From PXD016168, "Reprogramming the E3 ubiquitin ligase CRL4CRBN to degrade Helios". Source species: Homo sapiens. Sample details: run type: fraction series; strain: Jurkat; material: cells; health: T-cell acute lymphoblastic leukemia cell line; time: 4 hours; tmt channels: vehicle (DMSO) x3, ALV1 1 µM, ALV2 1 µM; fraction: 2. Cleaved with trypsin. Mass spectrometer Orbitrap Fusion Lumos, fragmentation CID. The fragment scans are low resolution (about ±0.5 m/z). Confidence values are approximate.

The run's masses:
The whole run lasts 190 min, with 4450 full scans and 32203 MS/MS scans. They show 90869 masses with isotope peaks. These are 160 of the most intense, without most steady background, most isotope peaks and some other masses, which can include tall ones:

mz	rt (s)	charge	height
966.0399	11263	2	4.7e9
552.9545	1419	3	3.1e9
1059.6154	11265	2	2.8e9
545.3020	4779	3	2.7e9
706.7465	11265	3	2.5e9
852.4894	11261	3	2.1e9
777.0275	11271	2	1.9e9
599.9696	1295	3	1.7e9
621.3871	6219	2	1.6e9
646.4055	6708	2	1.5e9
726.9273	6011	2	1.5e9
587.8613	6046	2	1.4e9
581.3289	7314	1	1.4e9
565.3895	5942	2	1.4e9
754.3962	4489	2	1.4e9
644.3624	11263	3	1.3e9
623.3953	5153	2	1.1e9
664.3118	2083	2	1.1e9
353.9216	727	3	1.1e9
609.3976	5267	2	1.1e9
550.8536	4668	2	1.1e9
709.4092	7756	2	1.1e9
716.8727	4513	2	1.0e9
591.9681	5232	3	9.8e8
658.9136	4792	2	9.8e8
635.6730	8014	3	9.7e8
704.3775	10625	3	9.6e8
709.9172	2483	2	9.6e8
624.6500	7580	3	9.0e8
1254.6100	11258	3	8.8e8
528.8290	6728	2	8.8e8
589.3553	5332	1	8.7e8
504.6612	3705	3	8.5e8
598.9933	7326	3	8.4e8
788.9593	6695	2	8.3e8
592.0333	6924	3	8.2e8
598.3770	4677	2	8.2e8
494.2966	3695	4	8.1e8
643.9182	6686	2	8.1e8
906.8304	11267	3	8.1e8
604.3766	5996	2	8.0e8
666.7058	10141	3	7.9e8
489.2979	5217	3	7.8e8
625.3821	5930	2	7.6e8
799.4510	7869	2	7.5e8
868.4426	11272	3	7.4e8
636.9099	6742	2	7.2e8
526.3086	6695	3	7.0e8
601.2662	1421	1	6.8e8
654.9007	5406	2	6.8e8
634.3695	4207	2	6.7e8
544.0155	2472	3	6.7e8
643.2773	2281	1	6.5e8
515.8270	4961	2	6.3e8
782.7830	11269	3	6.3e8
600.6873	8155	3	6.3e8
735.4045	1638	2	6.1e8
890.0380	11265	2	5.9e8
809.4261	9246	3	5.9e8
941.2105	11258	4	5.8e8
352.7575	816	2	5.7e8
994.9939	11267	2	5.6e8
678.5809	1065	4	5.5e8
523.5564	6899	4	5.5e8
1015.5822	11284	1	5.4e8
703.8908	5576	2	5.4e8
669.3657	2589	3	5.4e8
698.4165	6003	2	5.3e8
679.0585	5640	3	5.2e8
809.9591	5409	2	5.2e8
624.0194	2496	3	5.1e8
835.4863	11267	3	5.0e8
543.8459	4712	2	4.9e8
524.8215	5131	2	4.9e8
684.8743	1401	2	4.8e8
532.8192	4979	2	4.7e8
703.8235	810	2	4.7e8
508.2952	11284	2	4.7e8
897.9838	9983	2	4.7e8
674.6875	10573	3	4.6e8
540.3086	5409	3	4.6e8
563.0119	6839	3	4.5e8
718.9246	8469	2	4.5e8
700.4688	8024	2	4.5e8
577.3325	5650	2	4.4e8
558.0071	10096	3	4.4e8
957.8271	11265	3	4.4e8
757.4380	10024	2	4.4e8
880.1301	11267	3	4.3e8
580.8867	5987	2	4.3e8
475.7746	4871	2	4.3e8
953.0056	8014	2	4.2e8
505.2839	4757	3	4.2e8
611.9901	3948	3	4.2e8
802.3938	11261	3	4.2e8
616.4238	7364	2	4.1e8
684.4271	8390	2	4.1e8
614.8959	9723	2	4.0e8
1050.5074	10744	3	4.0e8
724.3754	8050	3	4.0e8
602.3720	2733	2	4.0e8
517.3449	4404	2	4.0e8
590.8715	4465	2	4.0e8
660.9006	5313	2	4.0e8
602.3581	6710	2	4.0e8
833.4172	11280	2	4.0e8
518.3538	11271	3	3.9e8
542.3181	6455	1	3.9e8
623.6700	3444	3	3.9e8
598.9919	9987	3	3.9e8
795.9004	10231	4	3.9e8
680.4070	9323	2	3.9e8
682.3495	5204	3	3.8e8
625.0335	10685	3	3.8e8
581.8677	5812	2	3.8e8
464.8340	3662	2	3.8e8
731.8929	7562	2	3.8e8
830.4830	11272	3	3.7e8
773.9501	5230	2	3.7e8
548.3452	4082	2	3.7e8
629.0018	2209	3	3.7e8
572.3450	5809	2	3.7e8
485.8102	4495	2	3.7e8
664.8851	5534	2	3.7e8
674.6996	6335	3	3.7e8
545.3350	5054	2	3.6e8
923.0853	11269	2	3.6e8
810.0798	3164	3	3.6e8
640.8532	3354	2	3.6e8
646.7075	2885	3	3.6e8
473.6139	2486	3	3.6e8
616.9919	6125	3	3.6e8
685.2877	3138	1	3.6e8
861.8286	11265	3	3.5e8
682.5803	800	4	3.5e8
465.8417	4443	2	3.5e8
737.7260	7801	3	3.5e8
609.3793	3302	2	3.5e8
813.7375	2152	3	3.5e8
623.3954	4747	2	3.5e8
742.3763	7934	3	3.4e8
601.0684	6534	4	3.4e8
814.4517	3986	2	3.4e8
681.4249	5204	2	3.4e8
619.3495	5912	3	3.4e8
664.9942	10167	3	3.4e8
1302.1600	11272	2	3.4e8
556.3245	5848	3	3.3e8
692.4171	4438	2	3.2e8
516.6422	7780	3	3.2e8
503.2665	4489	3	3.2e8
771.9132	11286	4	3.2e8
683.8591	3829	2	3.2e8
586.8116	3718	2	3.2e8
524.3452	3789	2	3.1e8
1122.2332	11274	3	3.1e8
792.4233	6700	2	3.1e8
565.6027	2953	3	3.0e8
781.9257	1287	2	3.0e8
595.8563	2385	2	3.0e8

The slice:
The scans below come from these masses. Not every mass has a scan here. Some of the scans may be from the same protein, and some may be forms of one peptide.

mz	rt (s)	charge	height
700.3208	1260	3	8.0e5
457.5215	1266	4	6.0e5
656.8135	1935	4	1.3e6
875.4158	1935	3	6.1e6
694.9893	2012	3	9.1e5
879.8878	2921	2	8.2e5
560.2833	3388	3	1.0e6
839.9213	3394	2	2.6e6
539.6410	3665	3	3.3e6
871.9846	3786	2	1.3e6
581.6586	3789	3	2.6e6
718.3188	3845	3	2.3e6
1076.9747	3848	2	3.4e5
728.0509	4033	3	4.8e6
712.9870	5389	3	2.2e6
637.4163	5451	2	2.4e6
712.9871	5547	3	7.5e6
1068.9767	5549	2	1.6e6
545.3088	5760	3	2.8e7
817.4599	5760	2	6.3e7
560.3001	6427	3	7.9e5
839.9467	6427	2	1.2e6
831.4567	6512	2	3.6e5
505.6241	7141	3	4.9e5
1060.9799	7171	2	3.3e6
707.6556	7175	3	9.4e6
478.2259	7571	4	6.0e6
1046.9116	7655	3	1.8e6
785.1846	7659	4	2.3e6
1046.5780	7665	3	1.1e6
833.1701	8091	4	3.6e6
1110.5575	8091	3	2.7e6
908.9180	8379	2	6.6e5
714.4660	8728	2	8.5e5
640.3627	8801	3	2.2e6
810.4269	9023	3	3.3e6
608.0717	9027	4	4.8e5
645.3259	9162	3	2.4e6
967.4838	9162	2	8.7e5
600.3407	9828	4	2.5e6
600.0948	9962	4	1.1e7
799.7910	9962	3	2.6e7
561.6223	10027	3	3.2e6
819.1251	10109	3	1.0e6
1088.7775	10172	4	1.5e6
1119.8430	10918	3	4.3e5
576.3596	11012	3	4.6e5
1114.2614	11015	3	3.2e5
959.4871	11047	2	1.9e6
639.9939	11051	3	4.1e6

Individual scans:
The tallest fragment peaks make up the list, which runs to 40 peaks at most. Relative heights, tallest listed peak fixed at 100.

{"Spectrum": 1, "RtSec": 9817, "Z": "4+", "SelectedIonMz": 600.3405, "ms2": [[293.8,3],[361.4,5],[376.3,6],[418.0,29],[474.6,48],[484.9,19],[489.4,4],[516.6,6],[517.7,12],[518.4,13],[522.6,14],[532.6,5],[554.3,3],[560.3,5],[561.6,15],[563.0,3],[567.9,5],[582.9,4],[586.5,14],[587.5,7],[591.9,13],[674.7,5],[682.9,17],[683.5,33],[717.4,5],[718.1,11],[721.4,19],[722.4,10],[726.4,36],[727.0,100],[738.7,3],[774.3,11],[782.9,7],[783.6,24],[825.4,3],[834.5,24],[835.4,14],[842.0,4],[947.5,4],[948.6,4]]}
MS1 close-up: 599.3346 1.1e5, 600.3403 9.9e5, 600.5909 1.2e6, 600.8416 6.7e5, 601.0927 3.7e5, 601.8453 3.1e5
Suggested sequence: [TMT6plex]-FSQELLSN[Deamidated]GELNHLPLK[TMT6plex], 0.75; [TMT6plex]-FSQELLSNGELN[Deamidated]HLPLK[TMT6plex], 0.20
The fragments leave the site open.
Labelled peaks (best match): {"376.3": "y1", "489.4": "y2", "586.5": "y3", "293.8": "y3++", "532.6": "y7++", "682.9": "y10++", "726.4": "y11++", "484.9": "y11+++", "782.9": "y12++", "522.6": "y12+++", "721.4": "b4", "834.5": "b5", "947.5": "b6", "717.4": "y11-H2O++", "587.5": "y3 isotope", "722.4": "b4 isotope", "835.4": "b5 isotope"}

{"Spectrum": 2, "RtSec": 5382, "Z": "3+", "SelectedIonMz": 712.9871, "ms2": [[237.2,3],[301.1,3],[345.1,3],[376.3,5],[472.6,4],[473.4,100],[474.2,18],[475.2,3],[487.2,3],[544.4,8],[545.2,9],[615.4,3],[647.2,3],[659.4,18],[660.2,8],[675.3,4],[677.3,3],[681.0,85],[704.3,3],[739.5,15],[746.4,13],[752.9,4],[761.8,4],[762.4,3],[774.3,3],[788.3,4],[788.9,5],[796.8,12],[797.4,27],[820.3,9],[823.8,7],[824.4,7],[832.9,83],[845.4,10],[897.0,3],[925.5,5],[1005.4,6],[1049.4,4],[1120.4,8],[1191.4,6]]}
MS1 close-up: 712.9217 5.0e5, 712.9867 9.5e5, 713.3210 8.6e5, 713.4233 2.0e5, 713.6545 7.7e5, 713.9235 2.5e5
Suggested sequence: [Acetyl]-MNGEADC[Carbamidomethyl]PTDLEM[Oxidation]AAPK[TMT6plex], 0.99
Labelled peaks: {"376.3": "y1", "473.4": "y2", "237.2": "y2++", "544.4": "y3", "615.4": "y4", "762.4": "y5", "659.4": "y10++", "739.5": "y11++", "796.8": "y12++", "897.0": "y14++", "925.5": "y15++", "345.1": "b3", "545.2": "b5", "820.3": "b7", "761.8": "b13++", "752.9": "b13-H2O++", "832.9": "b15++ or y13++"}

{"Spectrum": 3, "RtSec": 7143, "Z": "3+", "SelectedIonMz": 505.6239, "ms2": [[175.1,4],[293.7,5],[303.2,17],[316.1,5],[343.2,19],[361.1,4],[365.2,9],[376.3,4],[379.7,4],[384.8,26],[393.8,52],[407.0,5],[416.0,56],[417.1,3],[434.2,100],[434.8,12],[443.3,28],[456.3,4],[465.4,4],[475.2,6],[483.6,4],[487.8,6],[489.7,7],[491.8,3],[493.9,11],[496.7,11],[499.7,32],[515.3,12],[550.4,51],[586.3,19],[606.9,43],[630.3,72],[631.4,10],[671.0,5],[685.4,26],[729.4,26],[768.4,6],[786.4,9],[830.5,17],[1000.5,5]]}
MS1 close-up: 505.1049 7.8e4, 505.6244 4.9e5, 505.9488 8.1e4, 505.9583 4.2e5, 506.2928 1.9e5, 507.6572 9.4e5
Suggested sequence: [TMT6plex]-MPQVTVDVLQR, 0.99
Labelled peaks: {"175.1": "y1", "303.2": "y2", "515.3": "y4", "630.3": "y5", "316.1": "y5++", "729.4": "y6", "365.2": "y6++", "830.5": "y7", "416.0": "y7++", "465.4": "y8++", "361.1": "b1", "586.3": "b3", "685.4": "b4", "343.2": "b4++", "786.4": "b5", "393.8": "b5++", "443.3": "b6++", "1000.5": "b7", "550.4": "b8++", "606.9": "b9++", "671.0": "b10++", "456.3": "y8-H2O++", "768.4": "b5-H2O", "384.8": "b5-H2O++", "434.2": "b6-H2O++", "491.8": "b7-H2O++", "499.7": "prec-H2O+++", "631.4": "y5 isotope"}

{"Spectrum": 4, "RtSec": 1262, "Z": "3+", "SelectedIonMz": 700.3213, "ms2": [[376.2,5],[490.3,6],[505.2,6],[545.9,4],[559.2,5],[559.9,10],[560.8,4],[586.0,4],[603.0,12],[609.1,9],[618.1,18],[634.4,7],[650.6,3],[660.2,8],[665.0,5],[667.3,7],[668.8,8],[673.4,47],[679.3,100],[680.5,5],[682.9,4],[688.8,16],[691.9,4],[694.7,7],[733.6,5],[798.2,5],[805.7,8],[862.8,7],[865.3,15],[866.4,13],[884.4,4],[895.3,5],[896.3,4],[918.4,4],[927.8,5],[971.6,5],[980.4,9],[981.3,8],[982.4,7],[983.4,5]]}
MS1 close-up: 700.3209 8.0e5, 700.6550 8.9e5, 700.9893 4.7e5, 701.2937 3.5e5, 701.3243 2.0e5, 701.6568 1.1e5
Suggested sequence: [TMT6plex]-MEPYDDHSNM[Oxidation]EEK[TMT6plex], 0.99
Labelled peaks: {"376.2": "y1", "505.2": "y2", "634.4": "y3", "895.3": "y5", "618.1": "y8++", "490.3": "b2", "865.3": "b5", "980.4": "b6", "603.0": "b8++", "660.2": "b9++", "609.1": "y8-NH3++ or y8-H2O++"}

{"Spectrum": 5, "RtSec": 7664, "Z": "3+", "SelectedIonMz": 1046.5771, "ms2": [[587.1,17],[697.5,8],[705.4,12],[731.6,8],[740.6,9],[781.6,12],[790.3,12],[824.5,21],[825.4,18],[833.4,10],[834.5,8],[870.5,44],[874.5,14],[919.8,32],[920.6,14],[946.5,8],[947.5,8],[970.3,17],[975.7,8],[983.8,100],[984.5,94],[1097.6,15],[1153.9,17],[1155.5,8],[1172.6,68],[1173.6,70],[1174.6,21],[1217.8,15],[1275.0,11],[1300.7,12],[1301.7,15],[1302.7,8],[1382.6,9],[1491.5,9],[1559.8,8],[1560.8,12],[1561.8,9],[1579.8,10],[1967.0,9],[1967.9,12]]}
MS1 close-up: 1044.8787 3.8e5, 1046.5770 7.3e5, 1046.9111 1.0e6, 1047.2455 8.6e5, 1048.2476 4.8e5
Suggested sequence: [TMT6plex]-RPLLDNQVINSVC[Carbamidomethyl]VQPELQNNTK[TMT6plex], 0.90
Labelled peaks: {"705.4": "y4", "833.4": "y5", "946.5": "y6", "1172.6": "y8", "587.1": "y8++", "1300.7": "y9", "1559.8": "y11", "824.5": "b5", "740.6": "b11++", "790.3": "b12++", "919.8": "b14++", "983.8": "b15++", "1155.5": "y8-NH3", "1382.6": "y10-NH3", "731.6": "b11-H2O++", "1560.8": "b12-H2O", "1561.8": "b12-H2O isotope"}

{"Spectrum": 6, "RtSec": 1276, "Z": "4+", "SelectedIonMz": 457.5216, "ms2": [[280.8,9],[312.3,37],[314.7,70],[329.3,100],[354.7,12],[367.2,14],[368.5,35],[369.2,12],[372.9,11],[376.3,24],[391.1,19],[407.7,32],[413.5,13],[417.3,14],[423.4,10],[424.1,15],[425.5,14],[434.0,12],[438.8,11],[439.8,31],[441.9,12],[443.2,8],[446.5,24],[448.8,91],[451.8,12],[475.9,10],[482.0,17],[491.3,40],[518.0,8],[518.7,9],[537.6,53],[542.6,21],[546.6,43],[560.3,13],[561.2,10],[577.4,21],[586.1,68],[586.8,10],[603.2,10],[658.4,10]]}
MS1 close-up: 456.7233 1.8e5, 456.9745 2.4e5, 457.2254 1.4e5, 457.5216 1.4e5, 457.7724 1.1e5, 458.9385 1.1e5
Suggested sequence: [TMT6plex]-HQQIPLHSPPSK[TMT6plex], 0.99
Labelled peaks: {"376.3": "y1", "560.3": "y3", "329.3": "y4++", "546.6": "y8++", "367.2": "b1", "312.3": "b3++", "542.6": "b7++", "586.1": "b8++"}

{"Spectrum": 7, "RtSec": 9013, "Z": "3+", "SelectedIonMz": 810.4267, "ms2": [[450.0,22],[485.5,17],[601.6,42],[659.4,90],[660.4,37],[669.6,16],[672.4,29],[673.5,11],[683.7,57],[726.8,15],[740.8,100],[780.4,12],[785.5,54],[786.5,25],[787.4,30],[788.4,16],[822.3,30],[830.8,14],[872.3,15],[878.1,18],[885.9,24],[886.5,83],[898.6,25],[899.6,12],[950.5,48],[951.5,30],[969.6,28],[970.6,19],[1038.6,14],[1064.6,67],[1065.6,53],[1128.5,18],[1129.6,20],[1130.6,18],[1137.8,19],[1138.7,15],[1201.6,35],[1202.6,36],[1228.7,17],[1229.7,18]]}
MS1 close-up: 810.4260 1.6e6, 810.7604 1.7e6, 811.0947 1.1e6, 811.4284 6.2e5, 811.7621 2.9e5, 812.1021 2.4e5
Suggested sequence: [TMT6plex]-SQ[Deamidated]LLLLAC[Carbamidomethyl]VHNYQPC[Carbamidomethyl]VQR, 0.90
Labelled peaks: {"659.4": "y5", "787.4": "y6", "950.5": "y7", "1064.6": "y8", "1201.6": "y9", "601.6": "y9++", "672.4": "b4", "785.5": "b5", "898.6": "b6", "450.0": "b6++", "969.6": "b7", "485.5": "b7++", "1129.6": "b8", "1228.7": "b9", "683.7": "b10++", "740.8": "b11++", "822.3": "b12++", "885.9": "b13++", "1128.5": "b17++", "660.4": "y5 isotope", "673.5": "b4 isotope", "786.5": "b5 isotope", "788.4": "y6 isotope", "899.6": "b6 isotope", "951.5": "y7 isotope", "970.6": "b7 isotope", "1065.6": "y8 isotope", "1130.6": "b8 isotope"}

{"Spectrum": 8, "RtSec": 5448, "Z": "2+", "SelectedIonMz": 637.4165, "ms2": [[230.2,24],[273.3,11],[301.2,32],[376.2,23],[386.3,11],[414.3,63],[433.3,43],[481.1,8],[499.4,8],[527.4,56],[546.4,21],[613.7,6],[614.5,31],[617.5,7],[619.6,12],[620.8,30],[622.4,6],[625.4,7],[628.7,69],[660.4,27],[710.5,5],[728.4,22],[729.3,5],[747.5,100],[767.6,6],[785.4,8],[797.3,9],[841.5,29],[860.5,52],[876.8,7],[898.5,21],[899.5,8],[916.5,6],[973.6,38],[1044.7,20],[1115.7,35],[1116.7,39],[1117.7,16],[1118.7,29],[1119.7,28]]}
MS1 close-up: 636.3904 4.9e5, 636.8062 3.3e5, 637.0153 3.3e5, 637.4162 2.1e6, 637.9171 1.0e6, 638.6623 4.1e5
Suggested sequence: [TMT6plex]-ALISNLGK[TMT6plex], 0.99
Labelled peaks: {"376.2": "y1", "433.3": "y2", "546.4": "y3", "660.4": "y4", "747.5": "y5", "860.5": "y6", "973.6": "y7", "301.2": "b1", "414.3": "b2", "527.4": "b3", "614.5": "b4", "728.4": "b5", "841.5": "b6", "898.5": "b7", "710.5": "b5-H2O", "273.3": "a1", "386.3": "a2", "499.4": "a3", "628.7": "prec-H2O++", "729.3": "b5 isotope", "899.5": "b7 isotope"}

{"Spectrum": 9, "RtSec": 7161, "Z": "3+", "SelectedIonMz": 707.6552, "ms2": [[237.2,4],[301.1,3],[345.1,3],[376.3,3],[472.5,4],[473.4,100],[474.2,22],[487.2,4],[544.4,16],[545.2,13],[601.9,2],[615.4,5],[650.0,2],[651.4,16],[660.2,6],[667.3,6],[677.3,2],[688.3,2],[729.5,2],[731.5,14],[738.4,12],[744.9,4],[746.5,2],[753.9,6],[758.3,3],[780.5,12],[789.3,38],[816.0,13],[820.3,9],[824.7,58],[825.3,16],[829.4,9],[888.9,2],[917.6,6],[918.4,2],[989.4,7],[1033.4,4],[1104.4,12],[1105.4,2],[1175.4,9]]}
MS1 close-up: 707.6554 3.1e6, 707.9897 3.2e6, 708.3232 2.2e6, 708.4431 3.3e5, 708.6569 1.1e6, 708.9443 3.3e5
Relative to scan 2, the neutral mass is about 16.00 Da lighter. The peaks in common include scan 2's b3, b7, y1, y2, y2++, y3 and y4. Shifted by that mass, divided by the ion's charge: scan 2's b13++ to 753.9, y5 to 746.5, y10++ to 651.4, y11++ to 731.5, y14++ to 888.9.
Suggested sequence: [Acetyl]-MNGEADC[Carbamidomethyl]PTDLEMAAPK[TMT6plex], 0.99
Labelled peaks: {"376.3": "y1", "473.4": "y2", "237.2": "y2++", "544.4": "y3", "615.4": "y4", "746.5": "y5", "651.4": "y10++", "731.5": "y11++", "824.7": "y13++", "888.9": "y14++", "917.6": "y15++", "345.1": "b3", "660.2": "b6", "820.3": "b7", "688.3": "b12++", "753.9": "b13++", "729.5": "y5-NH3", "744.9": "b13-H2O++", "780.5": "b14-H2O++ or y12-NH3++", "789.3": "b14++ or y12++"}

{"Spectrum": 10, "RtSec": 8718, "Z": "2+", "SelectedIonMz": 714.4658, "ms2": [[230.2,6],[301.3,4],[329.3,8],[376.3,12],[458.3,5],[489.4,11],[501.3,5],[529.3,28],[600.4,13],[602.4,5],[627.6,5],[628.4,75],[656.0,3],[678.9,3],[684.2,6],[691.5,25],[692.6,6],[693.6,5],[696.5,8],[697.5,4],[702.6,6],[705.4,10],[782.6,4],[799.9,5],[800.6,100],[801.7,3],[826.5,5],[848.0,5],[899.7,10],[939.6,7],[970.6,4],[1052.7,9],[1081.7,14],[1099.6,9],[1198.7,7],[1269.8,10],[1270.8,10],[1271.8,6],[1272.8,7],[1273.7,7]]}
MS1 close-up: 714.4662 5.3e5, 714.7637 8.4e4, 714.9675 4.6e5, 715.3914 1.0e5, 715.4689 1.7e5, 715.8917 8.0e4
Suggested sequence: [TMT6plex]-VT[Formyl]AVPTLLK[TMT6plex], 0.90
Labelled peaks: {"376.3": "y1", "489.4": "y2", "602.4": "y3", "800.6": "y5", "899.7": "y6", "970.6": "y7", "1099.6": "y8", "329.3": "b1", "458.3": "b2", "529.3": "b3", "628.4": "b4", "826.5": "b6", "939.6": "b7", "1052.7": "b8", "782.6": "y5-H2O", "1081.7": "y8-H2O", "301.3": "a1", "501.3": "a3", "600.4": "a4", "705.4": "prec-H2O++", "801.7": "y5 isotope"}

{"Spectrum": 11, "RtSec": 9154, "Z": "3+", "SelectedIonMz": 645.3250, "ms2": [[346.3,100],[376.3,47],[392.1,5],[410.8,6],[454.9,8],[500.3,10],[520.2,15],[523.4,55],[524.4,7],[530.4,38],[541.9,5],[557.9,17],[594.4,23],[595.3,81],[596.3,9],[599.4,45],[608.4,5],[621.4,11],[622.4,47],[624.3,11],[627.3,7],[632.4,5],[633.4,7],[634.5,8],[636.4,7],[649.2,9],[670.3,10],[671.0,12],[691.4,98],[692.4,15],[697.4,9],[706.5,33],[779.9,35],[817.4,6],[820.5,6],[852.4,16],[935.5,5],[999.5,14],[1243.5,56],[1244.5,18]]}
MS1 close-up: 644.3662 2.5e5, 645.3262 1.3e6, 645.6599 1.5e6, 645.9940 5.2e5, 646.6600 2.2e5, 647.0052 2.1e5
Suggested sequence: [TMT6plex]-M[Oxidation]AFPC[Carbamidomethyl]FDEPAFK[TMT6plex], 0.99
Labelled peaks: {"376.3": "y1", "523.4": "y2", "594.4": "y3", "691.4": "y4", "346.3": "y4++", "820.5": "y5", "410.8": "y5++", "935.5": "y6", "541.9": "y7++", "670.3": "y9++", "595.3": "b3", "852.4": "b5", "999.5": "b6", "500.3": "b6++", "557.9": "b7++", "1243.5": "b8", "671.0": "b9++", "706.5": "b10++", "697.4": "b10-H2O++", "524.4": "y2 isotope", "596.3": "b3 isotope", "1244.5": "b8 isotope"}

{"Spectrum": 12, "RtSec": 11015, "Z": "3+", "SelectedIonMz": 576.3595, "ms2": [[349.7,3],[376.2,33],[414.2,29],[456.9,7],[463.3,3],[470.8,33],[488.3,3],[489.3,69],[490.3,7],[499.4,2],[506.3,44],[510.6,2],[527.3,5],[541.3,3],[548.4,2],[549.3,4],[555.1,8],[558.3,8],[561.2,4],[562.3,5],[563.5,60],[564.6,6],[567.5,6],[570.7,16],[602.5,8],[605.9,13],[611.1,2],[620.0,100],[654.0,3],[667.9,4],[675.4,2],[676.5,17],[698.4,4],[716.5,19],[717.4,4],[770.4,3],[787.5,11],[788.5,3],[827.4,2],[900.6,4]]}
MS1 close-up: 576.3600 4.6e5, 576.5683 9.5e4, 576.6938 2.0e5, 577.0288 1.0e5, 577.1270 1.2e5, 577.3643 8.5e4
Suggested sequence: [TMT6plex]-ALFHEIANIIK[TMT6plex], 0.99
Labelled peaks: {"376.2": "y1", "489.3": "y2", "602.5": "y3", "716.5": "y4", "787.5": "y5", "900.6": "y6", "698.4": "b4", "827.4": "b5", "470.8": "b6++", "506.3": "b7++", "563.5": "b8++", "620.0": "b9++", "676.5": "b10++", "414.2": "b2 or b5++", "570.7": "prec-H2O+++", "490.3": "y2 isotope", "717.4": "y4 isotope", "788.5": "y5 isotope"}

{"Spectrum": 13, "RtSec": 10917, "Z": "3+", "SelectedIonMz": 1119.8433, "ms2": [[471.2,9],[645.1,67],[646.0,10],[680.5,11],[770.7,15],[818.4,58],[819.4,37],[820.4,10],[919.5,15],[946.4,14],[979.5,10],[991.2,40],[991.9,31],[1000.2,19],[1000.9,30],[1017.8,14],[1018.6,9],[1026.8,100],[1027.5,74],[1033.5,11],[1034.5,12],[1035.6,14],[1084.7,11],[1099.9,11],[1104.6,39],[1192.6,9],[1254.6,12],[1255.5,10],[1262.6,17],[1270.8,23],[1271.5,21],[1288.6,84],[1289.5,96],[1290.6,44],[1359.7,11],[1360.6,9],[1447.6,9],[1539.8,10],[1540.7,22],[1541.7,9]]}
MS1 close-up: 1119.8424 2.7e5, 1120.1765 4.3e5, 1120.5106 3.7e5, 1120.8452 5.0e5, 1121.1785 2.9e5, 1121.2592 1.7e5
Suggested sequence: [TMT6plex]-EQQC[Carbamidomethyl]GFFQWVDENTAPGTSGAPSWTGDR, 0.90
Labelled peaks: {"818.4": "y7", "946.4": "y9", "1033.5": "y10", "1288.6": "y13", "1359.7": "y14", "680.5": "y14++", "979.5": "b6", "1254.6": "b8", "1539.8": "b10", "1000.2": "b14++", "1035.6": "b15++", "1270.8": "b21++", "991.2": "b14-H2O++", "1026.8": "b15-H2O++", "819.4": "y7 isotope", "1255.5": "b8 isotope", "1360.6": "y14 isotope"}

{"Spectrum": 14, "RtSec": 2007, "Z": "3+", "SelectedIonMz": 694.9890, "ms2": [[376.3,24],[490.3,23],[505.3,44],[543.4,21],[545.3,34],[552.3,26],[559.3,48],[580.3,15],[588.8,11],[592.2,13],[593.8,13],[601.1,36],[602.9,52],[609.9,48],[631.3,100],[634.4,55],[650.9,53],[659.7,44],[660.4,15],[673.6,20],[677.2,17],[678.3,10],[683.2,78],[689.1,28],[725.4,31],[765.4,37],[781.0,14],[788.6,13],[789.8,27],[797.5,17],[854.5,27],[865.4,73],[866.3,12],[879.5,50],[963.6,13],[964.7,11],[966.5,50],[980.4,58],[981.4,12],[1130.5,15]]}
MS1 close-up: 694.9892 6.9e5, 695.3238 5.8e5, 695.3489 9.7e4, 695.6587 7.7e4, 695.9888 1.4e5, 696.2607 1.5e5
Relative to scan 4, this peptide measures about 16.00 Da lighter. Recurring here: that scan's b2, b5, b6, b8++, b9++, y1, y2 and y3. Moved by the same mass, divided by the ion's charge: scan 4's y5 to 879.5, y8++ to 609.9.
Suggested sequence: [TMT6plex]-MEPYDDHSNMEEK[TMT6plex], 0.99
Labelled peaks: {"376.3": "y1", "505.3": "y2", "634.4": "y3", "765.4": "y4", "879.5": "y5", "966.5": "y6", "552.3": "y7++", "609.9": "y8++", "797.5": "y11++", "490.3": "b2", "865.4": "b5", "980.4": "b6", "602.9": "b8++", "659.7": "b9++", "725.4": "b10++", "789.8": "b11++", "854.5": "b12++", "543.4": "y7-H2O++", "593.8": "b8-H2O++", "650.9": "b9-H2O++", "781.0": "b11-H2O++", "559.3": "a3 or b7++", "689.1": "prec-H2O+++", "866.3": "b5 isotope", "981.4": "b6 isotope"}

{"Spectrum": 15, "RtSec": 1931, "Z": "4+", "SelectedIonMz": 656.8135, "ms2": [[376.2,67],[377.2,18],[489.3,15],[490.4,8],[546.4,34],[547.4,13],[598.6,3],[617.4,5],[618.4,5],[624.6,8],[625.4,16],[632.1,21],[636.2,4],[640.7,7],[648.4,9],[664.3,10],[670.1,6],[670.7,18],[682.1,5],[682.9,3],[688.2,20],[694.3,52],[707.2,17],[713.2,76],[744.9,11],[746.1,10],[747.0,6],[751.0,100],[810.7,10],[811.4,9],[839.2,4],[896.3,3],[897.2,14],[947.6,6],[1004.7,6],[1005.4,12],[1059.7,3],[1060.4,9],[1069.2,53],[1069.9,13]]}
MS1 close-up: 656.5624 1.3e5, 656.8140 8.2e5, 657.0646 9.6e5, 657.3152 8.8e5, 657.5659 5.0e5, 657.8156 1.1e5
Suggested sequence: [TMT6plex]-DQGGYTMHQDQEGDTDAGLK[TMT6plex], 0.99
Labelled peaks: {"376.2": "y1", "489.3": "y2", "546.4": "y3", "617.4": "y4", "1005.4": "y8", "632.1": "y10++", "682.1": "b10++", "810.7": "b12++", "896.3": "b14++", "1004.7": "b16++", "377.2": "y1 isotope", "547.4": "y3 isotope"}

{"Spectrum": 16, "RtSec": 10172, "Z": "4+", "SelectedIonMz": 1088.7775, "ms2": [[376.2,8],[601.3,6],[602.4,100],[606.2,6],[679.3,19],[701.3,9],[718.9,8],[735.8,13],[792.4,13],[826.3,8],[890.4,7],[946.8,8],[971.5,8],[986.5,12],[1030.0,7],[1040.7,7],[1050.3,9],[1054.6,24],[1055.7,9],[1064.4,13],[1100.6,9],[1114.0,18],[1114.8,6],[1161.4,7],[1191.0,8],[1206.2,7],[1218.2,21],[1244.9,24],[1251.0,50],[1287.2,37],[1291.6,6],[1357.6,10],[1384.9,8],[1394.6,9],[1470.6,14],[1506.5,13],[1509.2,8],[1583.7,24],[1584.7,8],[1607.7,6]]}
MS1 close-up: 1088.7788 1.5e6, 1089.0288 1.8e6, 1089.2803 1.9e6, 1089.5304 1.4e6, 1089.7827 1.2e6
Suggested sequence: no peptide assigned

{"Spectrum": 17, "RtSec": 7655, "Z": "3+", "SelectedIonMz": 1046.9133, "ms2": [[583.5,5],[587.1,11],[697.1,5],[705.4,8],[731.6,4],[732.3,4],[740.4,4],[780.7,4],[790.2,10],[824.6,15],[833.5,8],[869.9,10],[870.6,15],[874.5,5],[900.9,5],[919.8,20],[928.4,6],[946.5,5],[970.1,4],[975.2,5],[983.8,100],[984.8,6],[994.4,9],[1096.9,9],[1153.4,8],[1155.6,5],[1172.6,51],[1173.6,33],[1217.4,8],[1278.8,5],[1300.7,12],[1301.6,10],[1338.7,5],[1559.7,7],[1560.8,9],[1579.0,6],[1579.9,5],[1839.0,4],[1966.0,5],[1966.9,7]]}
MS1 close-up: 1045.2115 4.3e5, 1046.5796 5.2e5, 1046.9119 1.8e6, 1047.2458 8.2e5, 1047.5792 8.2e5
Suggested sequence: [TMT6plex]-RPLLDNQVINSVC[Carbamidomethyl]VQPELQNNTK[TMT6plex] picked at isotope +1, 0.99
Labelled peaks: {"705.4": "y4", "833.5": "y5", "946.5": "y6", "1172.6": "y8", "587.1": "y8++", "1300.7": "y9", "1559.7": "y11", "824.6": "b5", "583.5": "b8++", "1278.8": "b9", "697.1": "b10++", "740.4": "b11++", "1579.0": "b12", "790.2": "b12++", "869.9": "b13++", "919.8": "b14++", "1966.0": "b15", "983.8": "b15++", "1096.9": "b17++", "1153.4": "b18++", "1217.4": "b19++", "1155.6": "y8-NH3", "731.6": "b11-H2O++", "1173.6": "y8 isotope", "1301.6": "y9 isotope", "1579.9": "b12 isotope", "1966.9": "b15 isotope"}

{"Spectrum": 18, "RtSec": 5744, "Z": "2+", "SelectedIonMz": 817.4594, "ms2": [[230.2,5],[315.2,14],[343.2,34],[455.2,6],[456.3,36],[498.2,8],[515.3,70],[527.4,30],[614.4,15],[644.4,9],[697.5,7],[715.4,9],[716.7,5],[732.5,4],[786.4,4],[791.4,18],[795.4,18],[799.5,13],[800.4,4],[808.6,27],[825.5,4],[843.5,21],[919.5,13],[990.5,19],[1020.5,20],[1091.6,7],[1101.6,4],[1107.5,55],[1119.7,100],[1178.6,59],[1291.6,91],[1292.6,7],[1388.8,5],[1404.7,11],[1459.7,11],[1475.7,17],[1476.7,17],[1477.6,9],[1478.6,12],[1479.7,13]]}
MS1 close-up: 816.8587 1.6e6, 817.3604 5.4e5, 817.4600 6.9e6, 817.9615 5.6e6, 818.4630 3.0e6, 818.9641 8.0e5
Suggested sequence: [TMT6plex]-ILASTQFEPTAAR, 0.99
Labelled peaks: {"515.3": "y5", "644.4": "y6", "791.4": "y7", "919.5": "y8", "1020.5": "y9", "1107.5": "y10", "1178.6": "y11", "1291.6": "y12", "343.2": "b1", "456.3": "b2", "527.4": "b3", "614.4": "b4", "715.4": "b5", "843.5": "b6", "990.5": "b7", "1119.7": "b8", "1388.8": "b11", "1459.7": "b12", "498.2": "y5-NH3", "697.5": "b5-H2O", "825.5": "b6-H2O", "1101.6": "b8-H2O", "315.2": "a1", "1091.6": "a8", "808.6": "prec-H2O++", "1292.6": "y12 isotope"}

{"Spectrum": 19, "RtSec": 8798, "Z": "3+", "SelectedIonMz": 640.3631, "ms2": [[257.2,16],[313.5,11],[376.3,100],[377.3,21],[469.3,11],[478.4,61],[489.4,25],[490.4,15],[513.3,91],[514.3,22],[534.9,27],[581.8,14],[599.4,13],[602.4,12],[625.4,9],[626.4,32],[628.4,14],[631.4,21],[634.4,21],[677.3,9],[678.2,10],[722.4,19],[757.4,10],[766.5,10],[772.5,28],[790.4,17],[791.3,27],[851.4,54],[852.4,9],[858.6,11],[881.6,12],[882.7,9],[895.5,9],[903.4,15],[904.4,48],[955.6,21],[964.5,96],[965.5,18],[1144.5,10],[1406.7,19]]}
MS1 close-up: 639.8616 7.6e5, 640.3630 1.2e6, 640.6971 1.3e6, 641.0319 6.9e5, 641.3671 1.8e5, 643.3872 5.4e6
Suggested sequence: [TMT6plex]-YTLDELPTMLHK[TMT6plex], 0.99
Labelled peaks: {"376.3": "y1", "513.3": "y2", "257.2": "y2++", "626.4": "y3", "757.4": "y4", "858.6": "y5", "955.6": "y6", "478.4": "y6++", "534.9": "y7++", "599.4": "y8++", "722.4": "b4", "851.4": "b5", "964.5": "b6", "581.8": "b8++", "1406.7": "b10", "772.5": "b11++", "469.3": "y6-H2O++", "634.4": "prec-H2O+++", "377.3": "y1 isotope", "514.3": "y2 isotope", "852.4": "b5 isotope", "965.5": "b6 isotope"}

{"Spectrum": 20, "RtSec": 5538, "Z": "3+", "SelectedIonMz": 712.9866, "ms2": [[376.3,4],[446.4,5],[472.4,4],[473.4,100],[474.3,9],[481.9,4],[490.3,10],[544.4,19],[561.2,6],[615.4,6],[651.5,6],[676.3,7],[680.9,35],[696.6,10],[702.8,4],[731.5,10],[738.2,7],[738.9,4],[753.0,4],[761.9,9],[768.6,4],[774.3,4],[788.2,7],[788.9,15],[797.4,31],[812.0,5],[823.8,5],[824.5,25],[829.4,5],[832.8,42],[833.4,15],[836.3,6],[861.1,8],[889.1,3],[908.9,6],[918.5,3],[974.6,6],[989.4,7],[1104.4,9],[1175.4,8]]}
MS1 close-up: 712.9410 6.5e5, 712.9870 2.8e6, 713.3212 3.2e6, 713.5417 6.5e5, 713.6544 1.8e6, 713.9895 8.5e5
The same precursor as scan 2, but 3 min later. A modification may sit on another residue here, which would move the fragments between the two sites. The peaks in common include scan 2's b13++, y1, y2, y3 and y4.
Suggested sequence: [Acetyl]-M[Oxidation]NGEADC[Carbamidomethyl]PTDLEMAAPK[TMT6plex], 0.99
Labelled peaks: {"376.3": "y1", "473.4": "y2", "544.4": "y3", "615.4": "y4", "651.5": "y10++", "731.5": "y11++", "788.9": "y12++", "824.5": "y13++", "889.1": "y14++", "974.6": "y16++", "490.3": "b4", "561.2": "b5", "676.3": "b6", "836.3": "b7", "696.6": "b12++", "761.9": "b13++", "797.4": "b14++", "832.8": "b15++", "474.3": "y2 isotope"}

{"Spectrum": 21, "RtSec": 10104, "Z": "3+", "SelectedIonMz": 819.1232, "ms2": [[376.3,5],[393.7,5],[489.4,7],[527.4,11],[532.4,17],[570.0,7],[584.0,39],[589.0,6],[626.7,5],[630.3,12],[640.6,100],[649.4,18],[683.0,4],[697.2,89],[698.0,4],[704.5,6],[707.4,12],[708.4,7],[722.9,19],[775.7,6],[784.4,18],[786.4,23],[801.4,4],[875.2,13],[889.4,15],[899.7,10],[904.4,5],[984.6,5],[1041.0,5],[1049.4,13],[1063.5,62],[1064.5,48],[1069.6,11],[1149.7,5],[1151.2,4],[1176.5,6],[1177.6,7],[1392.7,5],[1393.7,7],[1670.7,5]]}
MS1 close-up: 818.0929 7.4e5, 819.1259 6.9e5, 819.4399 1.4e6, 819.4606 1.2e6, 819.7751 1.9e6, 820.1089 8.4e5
Suggested sequence: [TMT6plex]-GSVHSLDAGLLLPSGDPFSK[TMT6plex], 0.90
Labelled peaks: {"376.3": "y1", "707.4": "y4", "1063.5": "y8", "532.4": "y8++", "1176.5": "y9", "589.0": "y9++", "527.4": "b9++", "584.0": "b10++", "640.6": "b11++", "1392.7": "b12", "875.2": "b16++", "697.2": "b12++ or b5", "708.4": "y4 isotope", "1064.5": "y8 isotope"}

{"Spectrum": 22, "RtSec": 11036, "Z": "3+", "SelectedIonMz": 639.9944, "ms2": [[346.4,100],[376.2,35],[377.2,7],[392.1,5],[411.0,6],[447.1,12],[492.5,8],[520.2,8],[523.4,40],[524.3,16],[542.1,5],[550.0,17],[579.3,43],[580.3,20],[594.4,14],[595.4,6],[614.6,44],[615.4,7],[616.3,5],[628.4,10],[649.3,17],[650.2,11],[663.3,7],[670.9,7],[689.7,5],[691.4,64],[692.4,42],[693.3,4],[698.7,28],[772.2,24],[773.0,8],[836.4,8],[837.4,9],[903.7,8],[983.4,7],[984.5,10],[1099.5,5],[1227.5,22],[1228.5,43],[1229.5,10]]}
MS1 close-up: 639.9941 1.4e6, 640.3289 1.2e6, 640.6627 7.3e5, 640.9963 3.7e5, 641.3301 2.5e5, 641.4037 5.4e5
Compared with scan 11, the neutral mass is about 15.99 Da lighter. The peaks in common include scan 11's y1, y2, y3, y4, y4++, y5++ and y7++. Shifted by that mass, divided by the ion's charge: that scan's b3 to 579.3, b5 to 836.4, b6 to 983.4, b6++ to 492.5, b7++ to 550.0.
Suggested sequence: [TMT6plex]-MAFPC[Carbamidomethyl]FDEPAFK[TMT6plex], 0.99
Labelled peaks: {"376.2": "y1", "523.4": "y2", "594.4": "y3", "691.4": "y4", "346.4": "y4++", "411.0": "y5++", "542.1": "y7++", "579.3": "b3", "836.4": "b5", "983.4": "b6", "492.5": "b6++", "550.0": "b7++", "1227.5": "b8", "614.6": "b8++", "663.3": "b9++", "698.7": "b10++", "772.2": "b11++", "377.2": "y1 isotope", "524.3": "y2 isotope", "580.3": "b3 isotope", "595.4": "y3 isotope"}

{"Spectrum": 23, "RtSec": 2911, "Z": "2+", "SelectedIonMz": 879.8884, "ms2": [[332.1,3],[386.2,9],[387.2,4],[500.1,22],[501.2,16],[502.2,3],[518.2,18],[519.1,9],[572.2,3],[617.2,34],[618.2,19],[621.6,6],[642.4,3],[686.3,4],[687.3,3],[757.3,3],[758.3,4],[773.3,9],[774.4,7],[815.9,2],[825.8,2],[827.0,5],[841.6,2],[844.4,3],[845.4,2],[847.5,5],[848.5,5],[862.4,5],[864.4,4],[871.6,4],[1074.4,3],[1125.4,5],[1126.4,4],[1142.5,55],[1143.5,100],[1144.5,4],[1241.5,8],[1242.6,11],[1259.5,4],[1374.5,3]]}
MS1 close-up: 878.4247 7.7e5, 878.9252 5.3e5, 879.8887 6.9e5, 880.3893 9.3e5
Suggested sequence: [Acetyl]-SDSWVPNSASGQDPGGR, 0.99
Labelled peaks: {"386.2": "y4", "501.2": "y5", "773.3": "y8", "844.4": "y9", "1142.5": "y12", "332.1": "b3", "518.2": "b4", "617.2": "b5", "1125.4": "y12-NH3", "500.1": "b4-H2O", "502.2": "y5 isotope", "519.1": "b4 isotope", "1126.4": "y12-NH3 isotope"}

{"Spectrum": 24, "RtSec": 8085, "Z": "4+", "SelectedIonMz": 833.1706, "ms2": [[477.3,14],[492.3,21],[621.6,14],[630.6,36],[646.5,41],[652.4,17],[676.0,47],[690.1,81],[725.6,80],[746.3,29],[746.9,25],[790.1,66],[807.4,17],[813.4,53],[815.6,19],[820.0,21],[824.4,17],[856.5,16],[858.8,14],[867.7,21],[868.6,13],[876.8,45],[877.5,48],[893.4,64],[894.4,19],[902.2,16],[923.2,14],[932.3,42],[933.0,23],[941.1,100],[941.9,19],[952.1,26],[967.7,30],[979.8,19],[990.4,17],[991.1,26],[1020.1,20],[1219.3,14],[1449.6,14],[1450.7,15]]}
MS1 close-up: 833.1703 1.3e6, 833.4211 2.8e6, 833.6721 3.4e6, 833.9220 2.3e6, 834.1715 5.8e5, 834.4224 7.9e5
Suggested sequence: [TMT6plex]-VYC[Carbamidomethyl]GPSPSC[Carbamidomethyl]LVQSSSLSNAHIDYTTK[TMT6plex], 0.90
Labelled peaks: {"477.3": "y2", "856.5": "y5", "646.5": "y9++", "690.1": "y10++", "790.1": "y12++", "941.1": "y15++", "1219.3": "y20++", "813.4": "y20+++", "492.3": "b2", "652.4": "b3", "893.4": "b6", "990.4": "b7", "676.0": "b10++", "1449.6": "b11", "725.6": "b11++", "1020.1": "b17++", "967.7": "b16-H2O++", "876.8": "y14++ or b14++", "894.4": "b6 isotope", "1450.7": "b11 isotope"}

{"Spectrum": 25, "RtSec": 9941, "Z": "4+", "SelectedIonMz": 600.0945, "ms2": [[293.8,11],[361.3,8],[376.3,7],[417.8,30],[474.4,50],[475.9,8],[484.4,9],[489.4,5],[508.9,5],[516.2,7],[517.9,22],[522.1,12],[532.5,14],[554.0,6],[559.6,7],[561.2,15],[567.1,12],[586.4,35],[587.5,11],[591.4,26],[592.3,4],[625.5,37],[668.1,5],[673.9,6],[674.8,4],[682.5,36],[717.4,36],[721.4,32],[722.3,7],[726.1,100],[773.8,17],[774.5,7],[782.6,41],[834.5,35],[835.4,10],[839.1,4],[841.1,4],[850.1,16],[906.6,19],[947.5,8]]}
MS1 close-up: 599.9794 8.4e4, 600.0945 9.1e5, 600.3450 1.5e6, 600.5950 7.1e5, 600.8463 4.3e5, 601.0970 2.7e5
Suggested sequence: [TMT6plex]-FSQELLSNGELNHLPLK[TMT6plex], 0.99
Labelled peaks: {"376.3": "y1", "489.4": "y2", "586.4": "y3", "293.8": "y3++", "475.9": "y6++", "532.5": "y7++", "625.5": "y9++", "682.5": "y10++", "726.1": "y11++", "484.4": "y11+++", "782.6": "y12++", "522.1": "y12+++", "839.1": "y13++", "721.4": "b4", "834.5": "b5", "947.5": "b6", "474.4": "b6++", "517.9": "b7++", "668.1": "b10++", "850.1": "b13++", "906.6": "b14++", "841.1": "b13-H2O++", "587.5": "y3 isotope", "722.3": "b4 isotope", "835.4": "b5 isotope"}

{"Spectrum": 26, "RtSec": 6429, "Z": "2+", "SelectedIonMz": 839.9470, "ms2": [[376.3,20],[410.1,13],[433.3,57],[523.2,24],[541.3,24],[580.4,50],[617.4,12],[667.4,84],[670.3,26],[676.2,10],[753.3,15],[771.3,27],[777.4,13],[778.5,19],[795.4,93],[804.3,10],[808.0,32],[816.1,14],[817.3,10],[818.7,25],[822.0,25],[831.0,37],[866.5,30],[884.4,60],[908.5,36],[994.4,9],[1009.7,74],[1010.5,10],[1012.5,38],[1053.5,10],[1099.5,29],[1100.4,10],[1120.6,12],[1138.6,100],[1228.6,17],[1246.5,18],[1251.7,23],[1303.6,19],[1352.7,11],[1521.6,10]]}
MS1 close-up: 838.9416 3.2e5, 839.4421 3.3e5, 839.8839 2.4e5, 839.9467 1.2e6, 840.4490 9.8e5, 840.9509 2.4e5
Suggested sequence: DPNTIETLQSFGK[TMT6plex], 0.99
Labelled peaks: {"376.3": "y1", "433.3": "y2", "580.4": "y3", "667.4": "y4", "795.4": "y5", "908.5": "y6", "1009.7": "y7", "1138.6": "y8", "1251.7": "y9", "1352.7": "y10", "541.3": "b5", "670.3": "b6", "771.3": "b7", "884.4": "b8", "1012.5": "b9", "1099.5": "b10", "1246.5": "b11", "1303.6": "b12", "777.4": "y5-H2O", "1120.6": "y8-H2O", "617.4": "y9-H2O++", "410.1": "b4-H2O", "523.2": "b5-H2O", "753.3": "b7-H2O", "866.5": "b8-H2O", "994.4": "b9-H2O", "1228.6": "b11-H2O", "831.0": "prec-H2O++", "1010.5": "y7 isotope", "1100.4": "b10 isotope"}

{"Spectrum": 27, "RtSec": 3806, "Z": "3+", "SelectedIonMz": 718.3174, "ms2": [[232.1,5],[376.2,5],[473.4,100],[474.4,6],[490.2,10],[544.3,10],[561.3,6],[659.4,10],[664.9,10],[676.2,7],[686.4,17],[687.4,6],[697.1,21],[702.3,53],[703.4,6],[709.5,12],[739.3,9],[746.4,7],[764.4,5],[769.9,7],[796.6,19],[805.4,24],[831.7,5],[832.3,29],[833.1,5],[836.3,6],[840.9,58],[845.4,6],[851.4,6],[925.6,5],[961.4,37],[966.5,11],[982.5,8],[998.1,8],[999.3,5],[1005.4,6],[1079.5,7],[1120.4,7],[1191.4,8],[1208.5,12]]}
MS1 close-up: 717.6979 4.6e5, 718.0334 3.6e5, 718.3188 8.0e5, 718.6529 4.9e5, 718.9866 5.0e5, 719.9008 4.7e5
Compared with scan 2, the neutral mass is about 15.99 Da heavier. Shared peaks include scan 2's y1, y2, y3, y10++, y11++ and y15++. Shifted by that mass, divided by the ion's charge: that scan's b5 to 561.3, b7 to 836.3, b13++ to 769.9.
Suggested sequence: [Acetyl]-M[Oxidation]NGEADC[Carbamidomethyl]PTDLEM[Oxidation]AAPK[TMT6plex], 0.99
Labelled peaks: {"376.2": "y1", "473.4": "y2", "544.3": "y3", "659.4": "y10++", "739.3": "y11++", "925.6": "y15++", "982.5": "y16++", "490.2": "b4", "561.3": "b5", "676.2": "b6", "836.3": "b7", "769.9": "b13++", "805.4": "b14++", "840.9": "b15++", "796.6": "b14-H2O++ or y12++", "474.4": "y2 isotope"}

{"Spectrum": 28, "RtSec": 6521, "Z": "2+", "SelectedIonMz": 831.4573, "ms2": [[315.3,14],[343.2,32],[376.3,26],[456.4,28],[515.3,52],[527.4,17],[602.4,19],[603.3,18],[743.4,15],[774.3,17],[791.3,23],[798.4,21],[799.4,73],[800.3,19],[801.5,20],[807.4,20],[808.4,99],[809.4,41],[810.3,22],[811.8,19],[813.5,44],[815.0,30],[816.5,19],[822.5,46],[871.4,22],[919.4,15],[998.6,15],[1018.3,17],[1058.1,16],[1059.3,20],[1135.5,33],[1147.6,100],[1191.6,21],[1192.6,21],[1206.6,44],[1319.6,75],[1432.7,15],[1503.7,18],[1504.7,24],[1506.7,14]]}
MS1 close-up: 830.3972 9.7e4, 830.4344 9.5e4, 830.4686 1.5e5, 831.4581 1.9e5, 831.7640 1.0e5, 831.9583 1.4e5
Compared with scan 18, the neutral mass is about 28.00 Da heavier. The peaks in common include scan 18's b1, b2, b3, y5, y7 and y8. Shifted by that mass: scan 18's b5 to 743.4, b6 to 871.4, b8 to 1147.6, y10 to 1135.5, y11 to 1206.6.
Suggested sequence: [TMT6plex]-ILAS[Formyl]TQFEPTAAR, 0.60; [TMT6plex]-ILAST[Formyl]QFEPTAAR, 0.30
The fragments leave the site open.
Labelled peaks (best match): {"515.3": "y5", "791.3": "y7", "919.4": "y8", "1135.5": "y10", "1206.6": "y11", "1319.6": "y12", "343.2": "b1", "456.4": "b2", "527.4": "b3", "743.4": "b5", "871.4": "b6", "1147.6": "b8", "774.3": "y7-NH3", "315.3": "a1", "822.5": "prec-H2O++"}

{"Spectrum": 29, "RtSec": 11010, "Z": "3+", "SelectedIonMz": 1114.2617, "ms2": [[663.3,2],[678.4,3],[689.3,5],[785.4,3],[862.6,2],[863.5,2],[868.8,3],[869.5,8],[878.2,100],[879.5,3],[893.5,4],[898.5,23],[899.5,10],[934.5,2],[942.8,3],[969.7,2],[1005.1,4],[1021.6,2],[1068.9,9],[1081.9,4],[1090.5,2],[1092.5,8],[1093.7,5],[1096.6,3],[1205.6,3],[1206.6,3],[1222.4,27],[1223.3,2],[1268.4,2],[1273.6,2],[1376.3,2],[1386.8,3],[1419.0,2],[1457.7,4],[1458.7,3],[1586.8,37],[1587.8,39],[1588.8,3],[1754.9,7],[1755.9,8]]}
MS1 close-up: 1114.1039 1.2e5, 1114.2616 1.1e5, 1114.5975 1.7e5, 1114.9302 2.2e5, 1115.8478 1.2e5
Suggested sequence: [TMT6plex]-IQENALPM[Oxidation]MLAEPPQNLIAQSQSGTGK[TMT6plex], 0.50; [TMT6plex]-IQENALPMM[Oxidation]LAEPPQNLIAQSQSGTGK[TMT6plex], 0.40
The fragments leave the site open.
Labelled peaks (best match): {"678.4": "y5", "893.5": "y7", "1021.6": "y8", "1092.5": "y9", "1205.6": "y10", "1754.9": "y15", "878.2": "y15++", "1222.4": "y21++", "785.4": "b5", "898.5": "b6", "1273.6": "b9", "1386.8": "b10", "1457.7": "b11", "1586.8": "b12", "1068.9": "b17++", "1268.4": "b21++", "869.5": "y15-NH3++ or y15-H2O++", "899.5": "b6 isotope", "1206.6": "y10 isotope", "1458.7": "b11 isotope", "1587.8": "b12 isotope", "1755.9": "y15 isotope"}

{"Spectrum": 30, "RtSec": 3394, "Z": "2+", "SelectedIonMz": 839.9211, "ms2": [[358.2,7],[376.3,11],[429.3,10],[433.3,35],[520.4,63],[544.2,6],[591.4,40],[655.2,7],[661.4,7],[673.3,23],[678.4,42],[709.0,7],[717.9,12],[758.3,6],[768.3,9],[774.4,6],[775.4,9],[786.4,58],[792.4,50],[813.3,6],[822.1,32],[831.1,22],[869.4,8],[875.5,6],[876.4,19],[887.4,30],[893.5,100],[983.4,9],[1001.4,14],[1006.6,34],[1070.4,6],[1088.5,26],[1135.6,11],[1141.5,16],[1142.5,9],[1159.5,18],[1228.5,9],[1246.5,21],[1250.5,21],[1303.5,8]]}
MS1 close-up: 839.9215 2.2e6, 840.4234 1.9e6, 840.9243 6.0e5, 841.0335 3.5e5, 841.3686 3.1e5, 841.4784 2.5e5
Suggested sequence: DELADEITNSASGK[TMT6plex], 0.99
Labelled peaks: {"376.3": "y1", "433.3": "y2", "520.4": "y3", "591.4": "y4", "678.4": "y5", "792.4": "y6", "893.5": "y7", "1006.6": "y8", "1135.6": "y9", "1250.5": "y10", "717.9": "y12++", "358.2": "b3", "429.3": "b4", "544.2": "b5", "673.3": "b6", "786.4": "b7", "887.4": "b8", "1001.4": "b9", "1088.5": "b10", "1159.5": "b11", "1246.5": "b12", "1303.5": "b13", "774.4": "y6-H2O", "775.4": "y6-NH3", "875.5": "y7-H2O", "876.4": "y7-NH3", "709.0": "y12-H2O++", "655.2": "b6-H2O", "768.3": "b7-H2O", "869.4": "b8-H2O", "983.4": "b9-H2O", "1070.4": "b10-H2O", "1141.5": "b11-H2O", "1228.5": "b12-H2O", "758.3": "a7", "831.1": "prec-H2O++"}

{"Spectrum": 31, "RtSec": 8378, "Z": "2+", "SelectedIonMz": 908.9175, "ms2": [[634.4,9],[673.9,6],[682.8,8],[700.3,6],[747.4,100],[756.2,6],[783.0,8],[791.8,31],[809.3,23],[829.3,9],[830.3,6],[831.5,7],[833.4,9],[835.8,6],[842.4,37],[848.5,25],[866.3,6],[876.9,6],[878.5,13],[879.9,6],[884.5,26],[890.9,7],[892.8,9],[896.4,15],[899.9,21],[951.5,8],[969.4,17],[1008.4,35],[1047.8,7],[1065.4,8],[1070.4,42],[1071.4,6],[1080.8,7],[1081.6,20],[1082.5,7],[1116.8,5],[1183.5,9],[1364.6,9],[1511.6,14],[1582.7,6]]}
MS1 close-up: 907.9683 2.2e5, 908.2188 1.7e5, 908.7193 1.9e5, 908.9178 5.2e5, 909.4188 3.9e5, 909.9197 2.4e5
Suggested sequence: [TMT6plex]-EFQITC[Carbamidomethyl]GPDSFATD, 0.99
Labelled peaks: {"809.3": "y8", "969.4": "y9", "1070.4": "y10", "1183.5": "y11", "634.4": "b3", "747.4": "b4", "848.5": "b5", "1008.4": "b6", "1065.4": "b7", "1364.6": "b10", "1511.6": "b11", "1582.7": "b12", "831.5": "b5-NH3", "899.9": "prec-H2O++", "1071.4": "y10 isotope"}

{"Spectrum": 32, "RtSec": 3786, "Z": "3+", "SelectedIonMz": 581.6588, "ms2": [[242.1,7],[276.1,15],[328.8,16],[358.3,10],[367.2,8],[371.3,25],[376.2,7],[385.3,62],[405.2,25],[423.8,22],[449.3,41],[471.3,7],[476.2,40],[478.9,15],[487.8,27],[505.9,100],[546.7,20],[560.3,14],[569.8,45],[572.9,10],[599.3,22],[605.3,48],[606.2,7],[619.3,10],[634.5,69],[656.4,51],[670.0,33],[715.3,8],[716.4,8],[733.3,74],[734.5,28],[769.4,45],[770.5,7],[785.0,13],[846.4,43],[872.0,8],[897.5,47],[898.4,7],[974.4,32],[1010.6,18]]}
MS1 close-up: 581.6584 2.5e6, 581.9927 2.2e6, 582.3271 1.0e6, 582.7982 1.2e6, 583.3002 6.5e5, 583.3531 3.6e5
Suggested sequence: [TMT6plex]-QLQGIQIQEAETR, 0.99
Labelled peaks: {"276.1": "y2", "405.2": "y3", "476.2": "y4", "605.3": "y5", "733.3": "y6", "367.2": "y6++", "846.4": "y7", "423.8": "y7++", "974.4": "y8", "487.8": "y8++", "572.9": "y10++", "471.3": "b2", "599.3": "b3", "656.4": "b4", "328.8": "b4++", "769.4": "b5", "897.5": "b6", "449.3": "b6++", "1010.6": "b7", "505.9": "b7++", "569.8": "b8++", "634.5": "b9++", "670.0": "b10++", "785.0": "b12++", "715.3": "y6-H2O", "478.9": "y8-H2O++", "358.3": "b1 or y6-H2O++", "606.2": "y5 isotope", "770.5": "b5 isotope", "898.4": "b6 isotope"}

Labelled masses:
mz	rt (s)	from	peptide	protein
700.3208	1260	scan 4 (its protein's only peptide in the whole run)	[TMT6plex]-MEPYDDHSNM[Oxidation]EEK[TMT6plex]	HAUS6 (rests on one peptide)
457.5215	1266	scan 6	[TMT6plex]-HQQIPLHSPPSK[TMT6plex]	PHC3
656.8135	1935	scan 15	[TMT6plex]-DQGGYTMHQDQEGDTDAGLK[TMT6plex]	MAPT
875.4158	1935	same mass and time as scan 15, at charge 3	[TMT6plex]-DQGGYTMHQDQEGDTDAGLK[TMT6plex]	MAPT
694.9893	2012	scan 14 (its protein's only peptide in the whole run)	[TMT6plex]-MEPYDDHSNMEEK[TMT6plex]	HAUS6 (rests on one peptide)
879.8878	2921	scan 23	[Acetyl]-SDSWVPNSASGQDPGGR	FANCA
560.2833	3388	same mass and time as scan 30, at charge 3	DELADEITNSASGK[TMT6plex]	MYH10
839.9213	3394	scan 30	DELADEITNSASGK[TMT6plex]	MYH10
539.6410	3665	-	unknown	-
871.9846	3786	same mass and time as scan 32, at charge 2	[TMT6plex]-QLQGIQIQEAETR	RABEP1
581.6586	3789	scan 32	[TMT6plex]-QLQGIQIQEAETR	RABEP1
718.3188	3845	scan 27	[Acetyl]-M[Oxidation]NGEADC[Carbamidomethyl]PTDLEM[Oxidation]AAPK[TMT6plex]	UBTF
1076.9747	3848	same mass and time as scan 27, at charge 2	[Acetyl]-M[Oxidation]NGEADC[Carbamidomethyl]PTDLEM[Oxidation]AAPK[TMT6plex]	UBTF
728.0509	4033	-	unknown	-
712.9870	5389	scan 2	[Acetyl]-MNGEADC[Carbamidomethyl]PTDLEM[Oxidation]AAPK[TMT6plex]	UBTF
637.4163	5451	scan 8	[TMT6plex]-ALISNLGK[TMT6plex]	HCFC1
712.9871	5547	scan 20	[Acetyl]-M[Oxidation]NGEADC[Carbamidomethyl]PTDLEMAAPK[TMT6plex]	UBTF
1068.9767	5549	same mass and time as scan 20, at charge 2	[Acetyl]-M[Oxidation]NGEADC[Carbamidomethyl]PTDLEMAAPK[TMT6plex]	UBTF
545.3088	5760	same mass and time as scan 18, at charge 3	[TMT6plex]-ILASTQFEPTAAR	ERAP1
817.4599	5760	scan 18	[TMT6plex]-ILASTQFEPTAAR	ERAP1
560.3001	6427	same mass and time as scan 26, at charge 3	DPNTIETLQSFGK[TMT6plex]	PITRM1
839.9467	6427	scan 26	DPNTIETLQSFGK[TMT6plex]	PITRM1
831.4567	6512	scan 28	[TMT6plex]-ILAS[Formyl]TQFEPTAAR (site uncertain)	ERAP1
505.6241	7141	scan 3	[TMT6plex]-MPQVTVDVLQR	FANCA
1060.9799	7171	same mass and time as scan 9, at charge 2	[Acetyl]-MNGEADC[Carbamidomethyl]PTDLEMAAPK[TMT6plex]	UBTF
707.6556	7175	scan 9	[Acetyl]-MNGEADC[Carbamidomethyl]PTDLEMAAPK[TMT6plex]	UBTF
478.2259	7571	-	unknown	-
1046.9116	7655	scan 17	[TMT6plex]-RPLLDNQVINSVC[Carbamidomethyl]VQPELQNNTK[TMT6plex] picked at isotope +1	PHC3
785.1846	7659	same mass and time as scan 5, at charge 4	[TMT6plex]-RPLLDNQVINSVC[Carbamidomethyl]VQPELQNNTK[TMT6plex]	PHC3
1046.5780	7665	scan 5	[TMT6plex]-RPLLDNQVINSVC[Carbamidomethyl]VQPELQNNTK[TMT6plex]	PHC3
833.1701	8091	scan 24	[TMT6plex]-VYC[Carbamidomethyl]GPSPSC[Carbamidomethyl]LVQSSSLSNAHIDYTTK[TMT6plex]	HCFC1
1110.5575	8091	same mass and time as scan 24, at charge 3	[TMT6plex]-VYC[Carbamidomethyl]GPSPSC[Carbamidomethyl]LVQSSSLSNAHIDYTTK[TMT6plex]	HCFC1
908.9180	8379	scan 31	[TMT6plex]-EFQITC[Carbamidomethyl]GPDSFATD	PITRM1
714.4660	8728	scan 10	[TMT6plex]-VT[Formyl]AVPTLLK[TMT6plex]	TXNDC17
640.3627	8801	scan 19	[TMT6plex]-YTLDELPTMLHK[TMT6plex]	KDM5D
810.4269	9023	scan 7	[TMT6plex]-SQ[Deamidated]LLLLAC[Carbamidomethyl]VHNYQPC[Carbamidomethyl]VQR	ERAP1
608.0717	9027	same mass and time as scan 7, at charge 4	[TMT6plex]-SQ[Deamidated]LLLLAC[Carbamidomethyl]VHNYQPC[Carbamidomethyl]VQR	ERAP1
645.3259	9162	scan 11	[TMT6plex]-M[Oxidation]AFPC[Carbamidomethyl]FDEPAFK[TMT6plex]	ERAP1
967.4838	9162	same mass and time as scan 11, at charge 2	[TMT6plex]-M[Oxidation]AFPC[Carbamidomethyl]FDEPAFK[TMT6plex]	ERAP1
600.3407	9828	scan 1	[TMT6plex]-FSQELLSN[Deamidated]GELNHLPLK[TMT6plex] (site uncertain)	UBTF
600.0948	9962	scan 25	[TMT6plex]-FSQELLSNGELNHLPLK[TMT6plex]	UBTF
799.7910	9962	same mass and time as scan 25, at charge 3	[TMT6plex]-FSQELLSNGELNHLPLK[TMT6plex]	UBTF
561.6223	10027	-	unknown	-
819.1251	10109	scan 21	[TMT6plex]-GSVHSLDAGLLLPSGDPFSK[TMT6plex]	RABEP1
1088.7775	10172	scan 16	unknown	-
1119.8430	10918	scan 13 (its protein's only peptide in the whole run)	[TMT6plex]-EQQC[Carbamidomethyl]GFFQWVDENTAPGTSGAPSWTGDR	TOP3A (rests on one peptide)
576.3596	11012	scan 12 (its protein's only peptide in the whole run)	[TMT6plex]-ALFHEIANIIK[TMT6plex]	REV3L (rests on one peptide)
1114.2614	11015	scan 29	[TMT6plex]-IQENALPM[Oxidation]MLAEPPQNLIAQSQSGTGK[TMT6plex] (site uncertain)	DDX19A
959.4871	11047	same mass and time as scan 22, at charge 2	[TMT6plex]-MAFPC[Carbamidomethyl]FDEPAFK[TMT6plex]	ERAP1
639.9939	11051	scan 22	[TMT6plex]-MAFPC[Carbamidomethyl]FDEPAFK[TMT6plex]	ERAP1

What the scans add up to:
- Scans 1, 2, 9, 20, 25 and 27: 2 peptides of Nucleolar transcription factor 1 (UBTF, P17480). These scans cover residues 1-17 and 578-594 of its 764 residues.
- Scans 3 and 23: 2 peptides of Fanconi anemia group A protein (FANCA, O15360). These scans cover residues 2-18 and 262-272 of its 1455 residues.
- Scans 5, 6 and 17: 2 peptides of Polyhomeotic-like protein 3 (PHC3, Q8NDX5). These scans cover residues 308-319 and 734-756 of its 983 residues.
- Scans 7, 11, 18, 22 and 28: 3 peptides of Endoplasmic reticulum aminopeptidase 1 (ERAP1, Q9NZ08). These scans cover residues 176-200 and 729-746 of its 941 residues.
- Scans 8 and 24: 2 peptides of Host cell factor 1 (HCFC1, P51610). These scans cover residues 675-682 and 1951-1976 of its 2035 residues.
- Scans 21 and 32: 2 peptides of Rab GTPase-binding effector protein 1 (RABEP1, Q15276). These scans cover residues 373-392 and 542-554 of its 862 residues.
- Scans 26 and 31: 2 peptides of Presequence protease, mitochondrial (PITRM1, Q5JRX3). These scans cover residues 308-321 and 925-937 of its 1037 residues.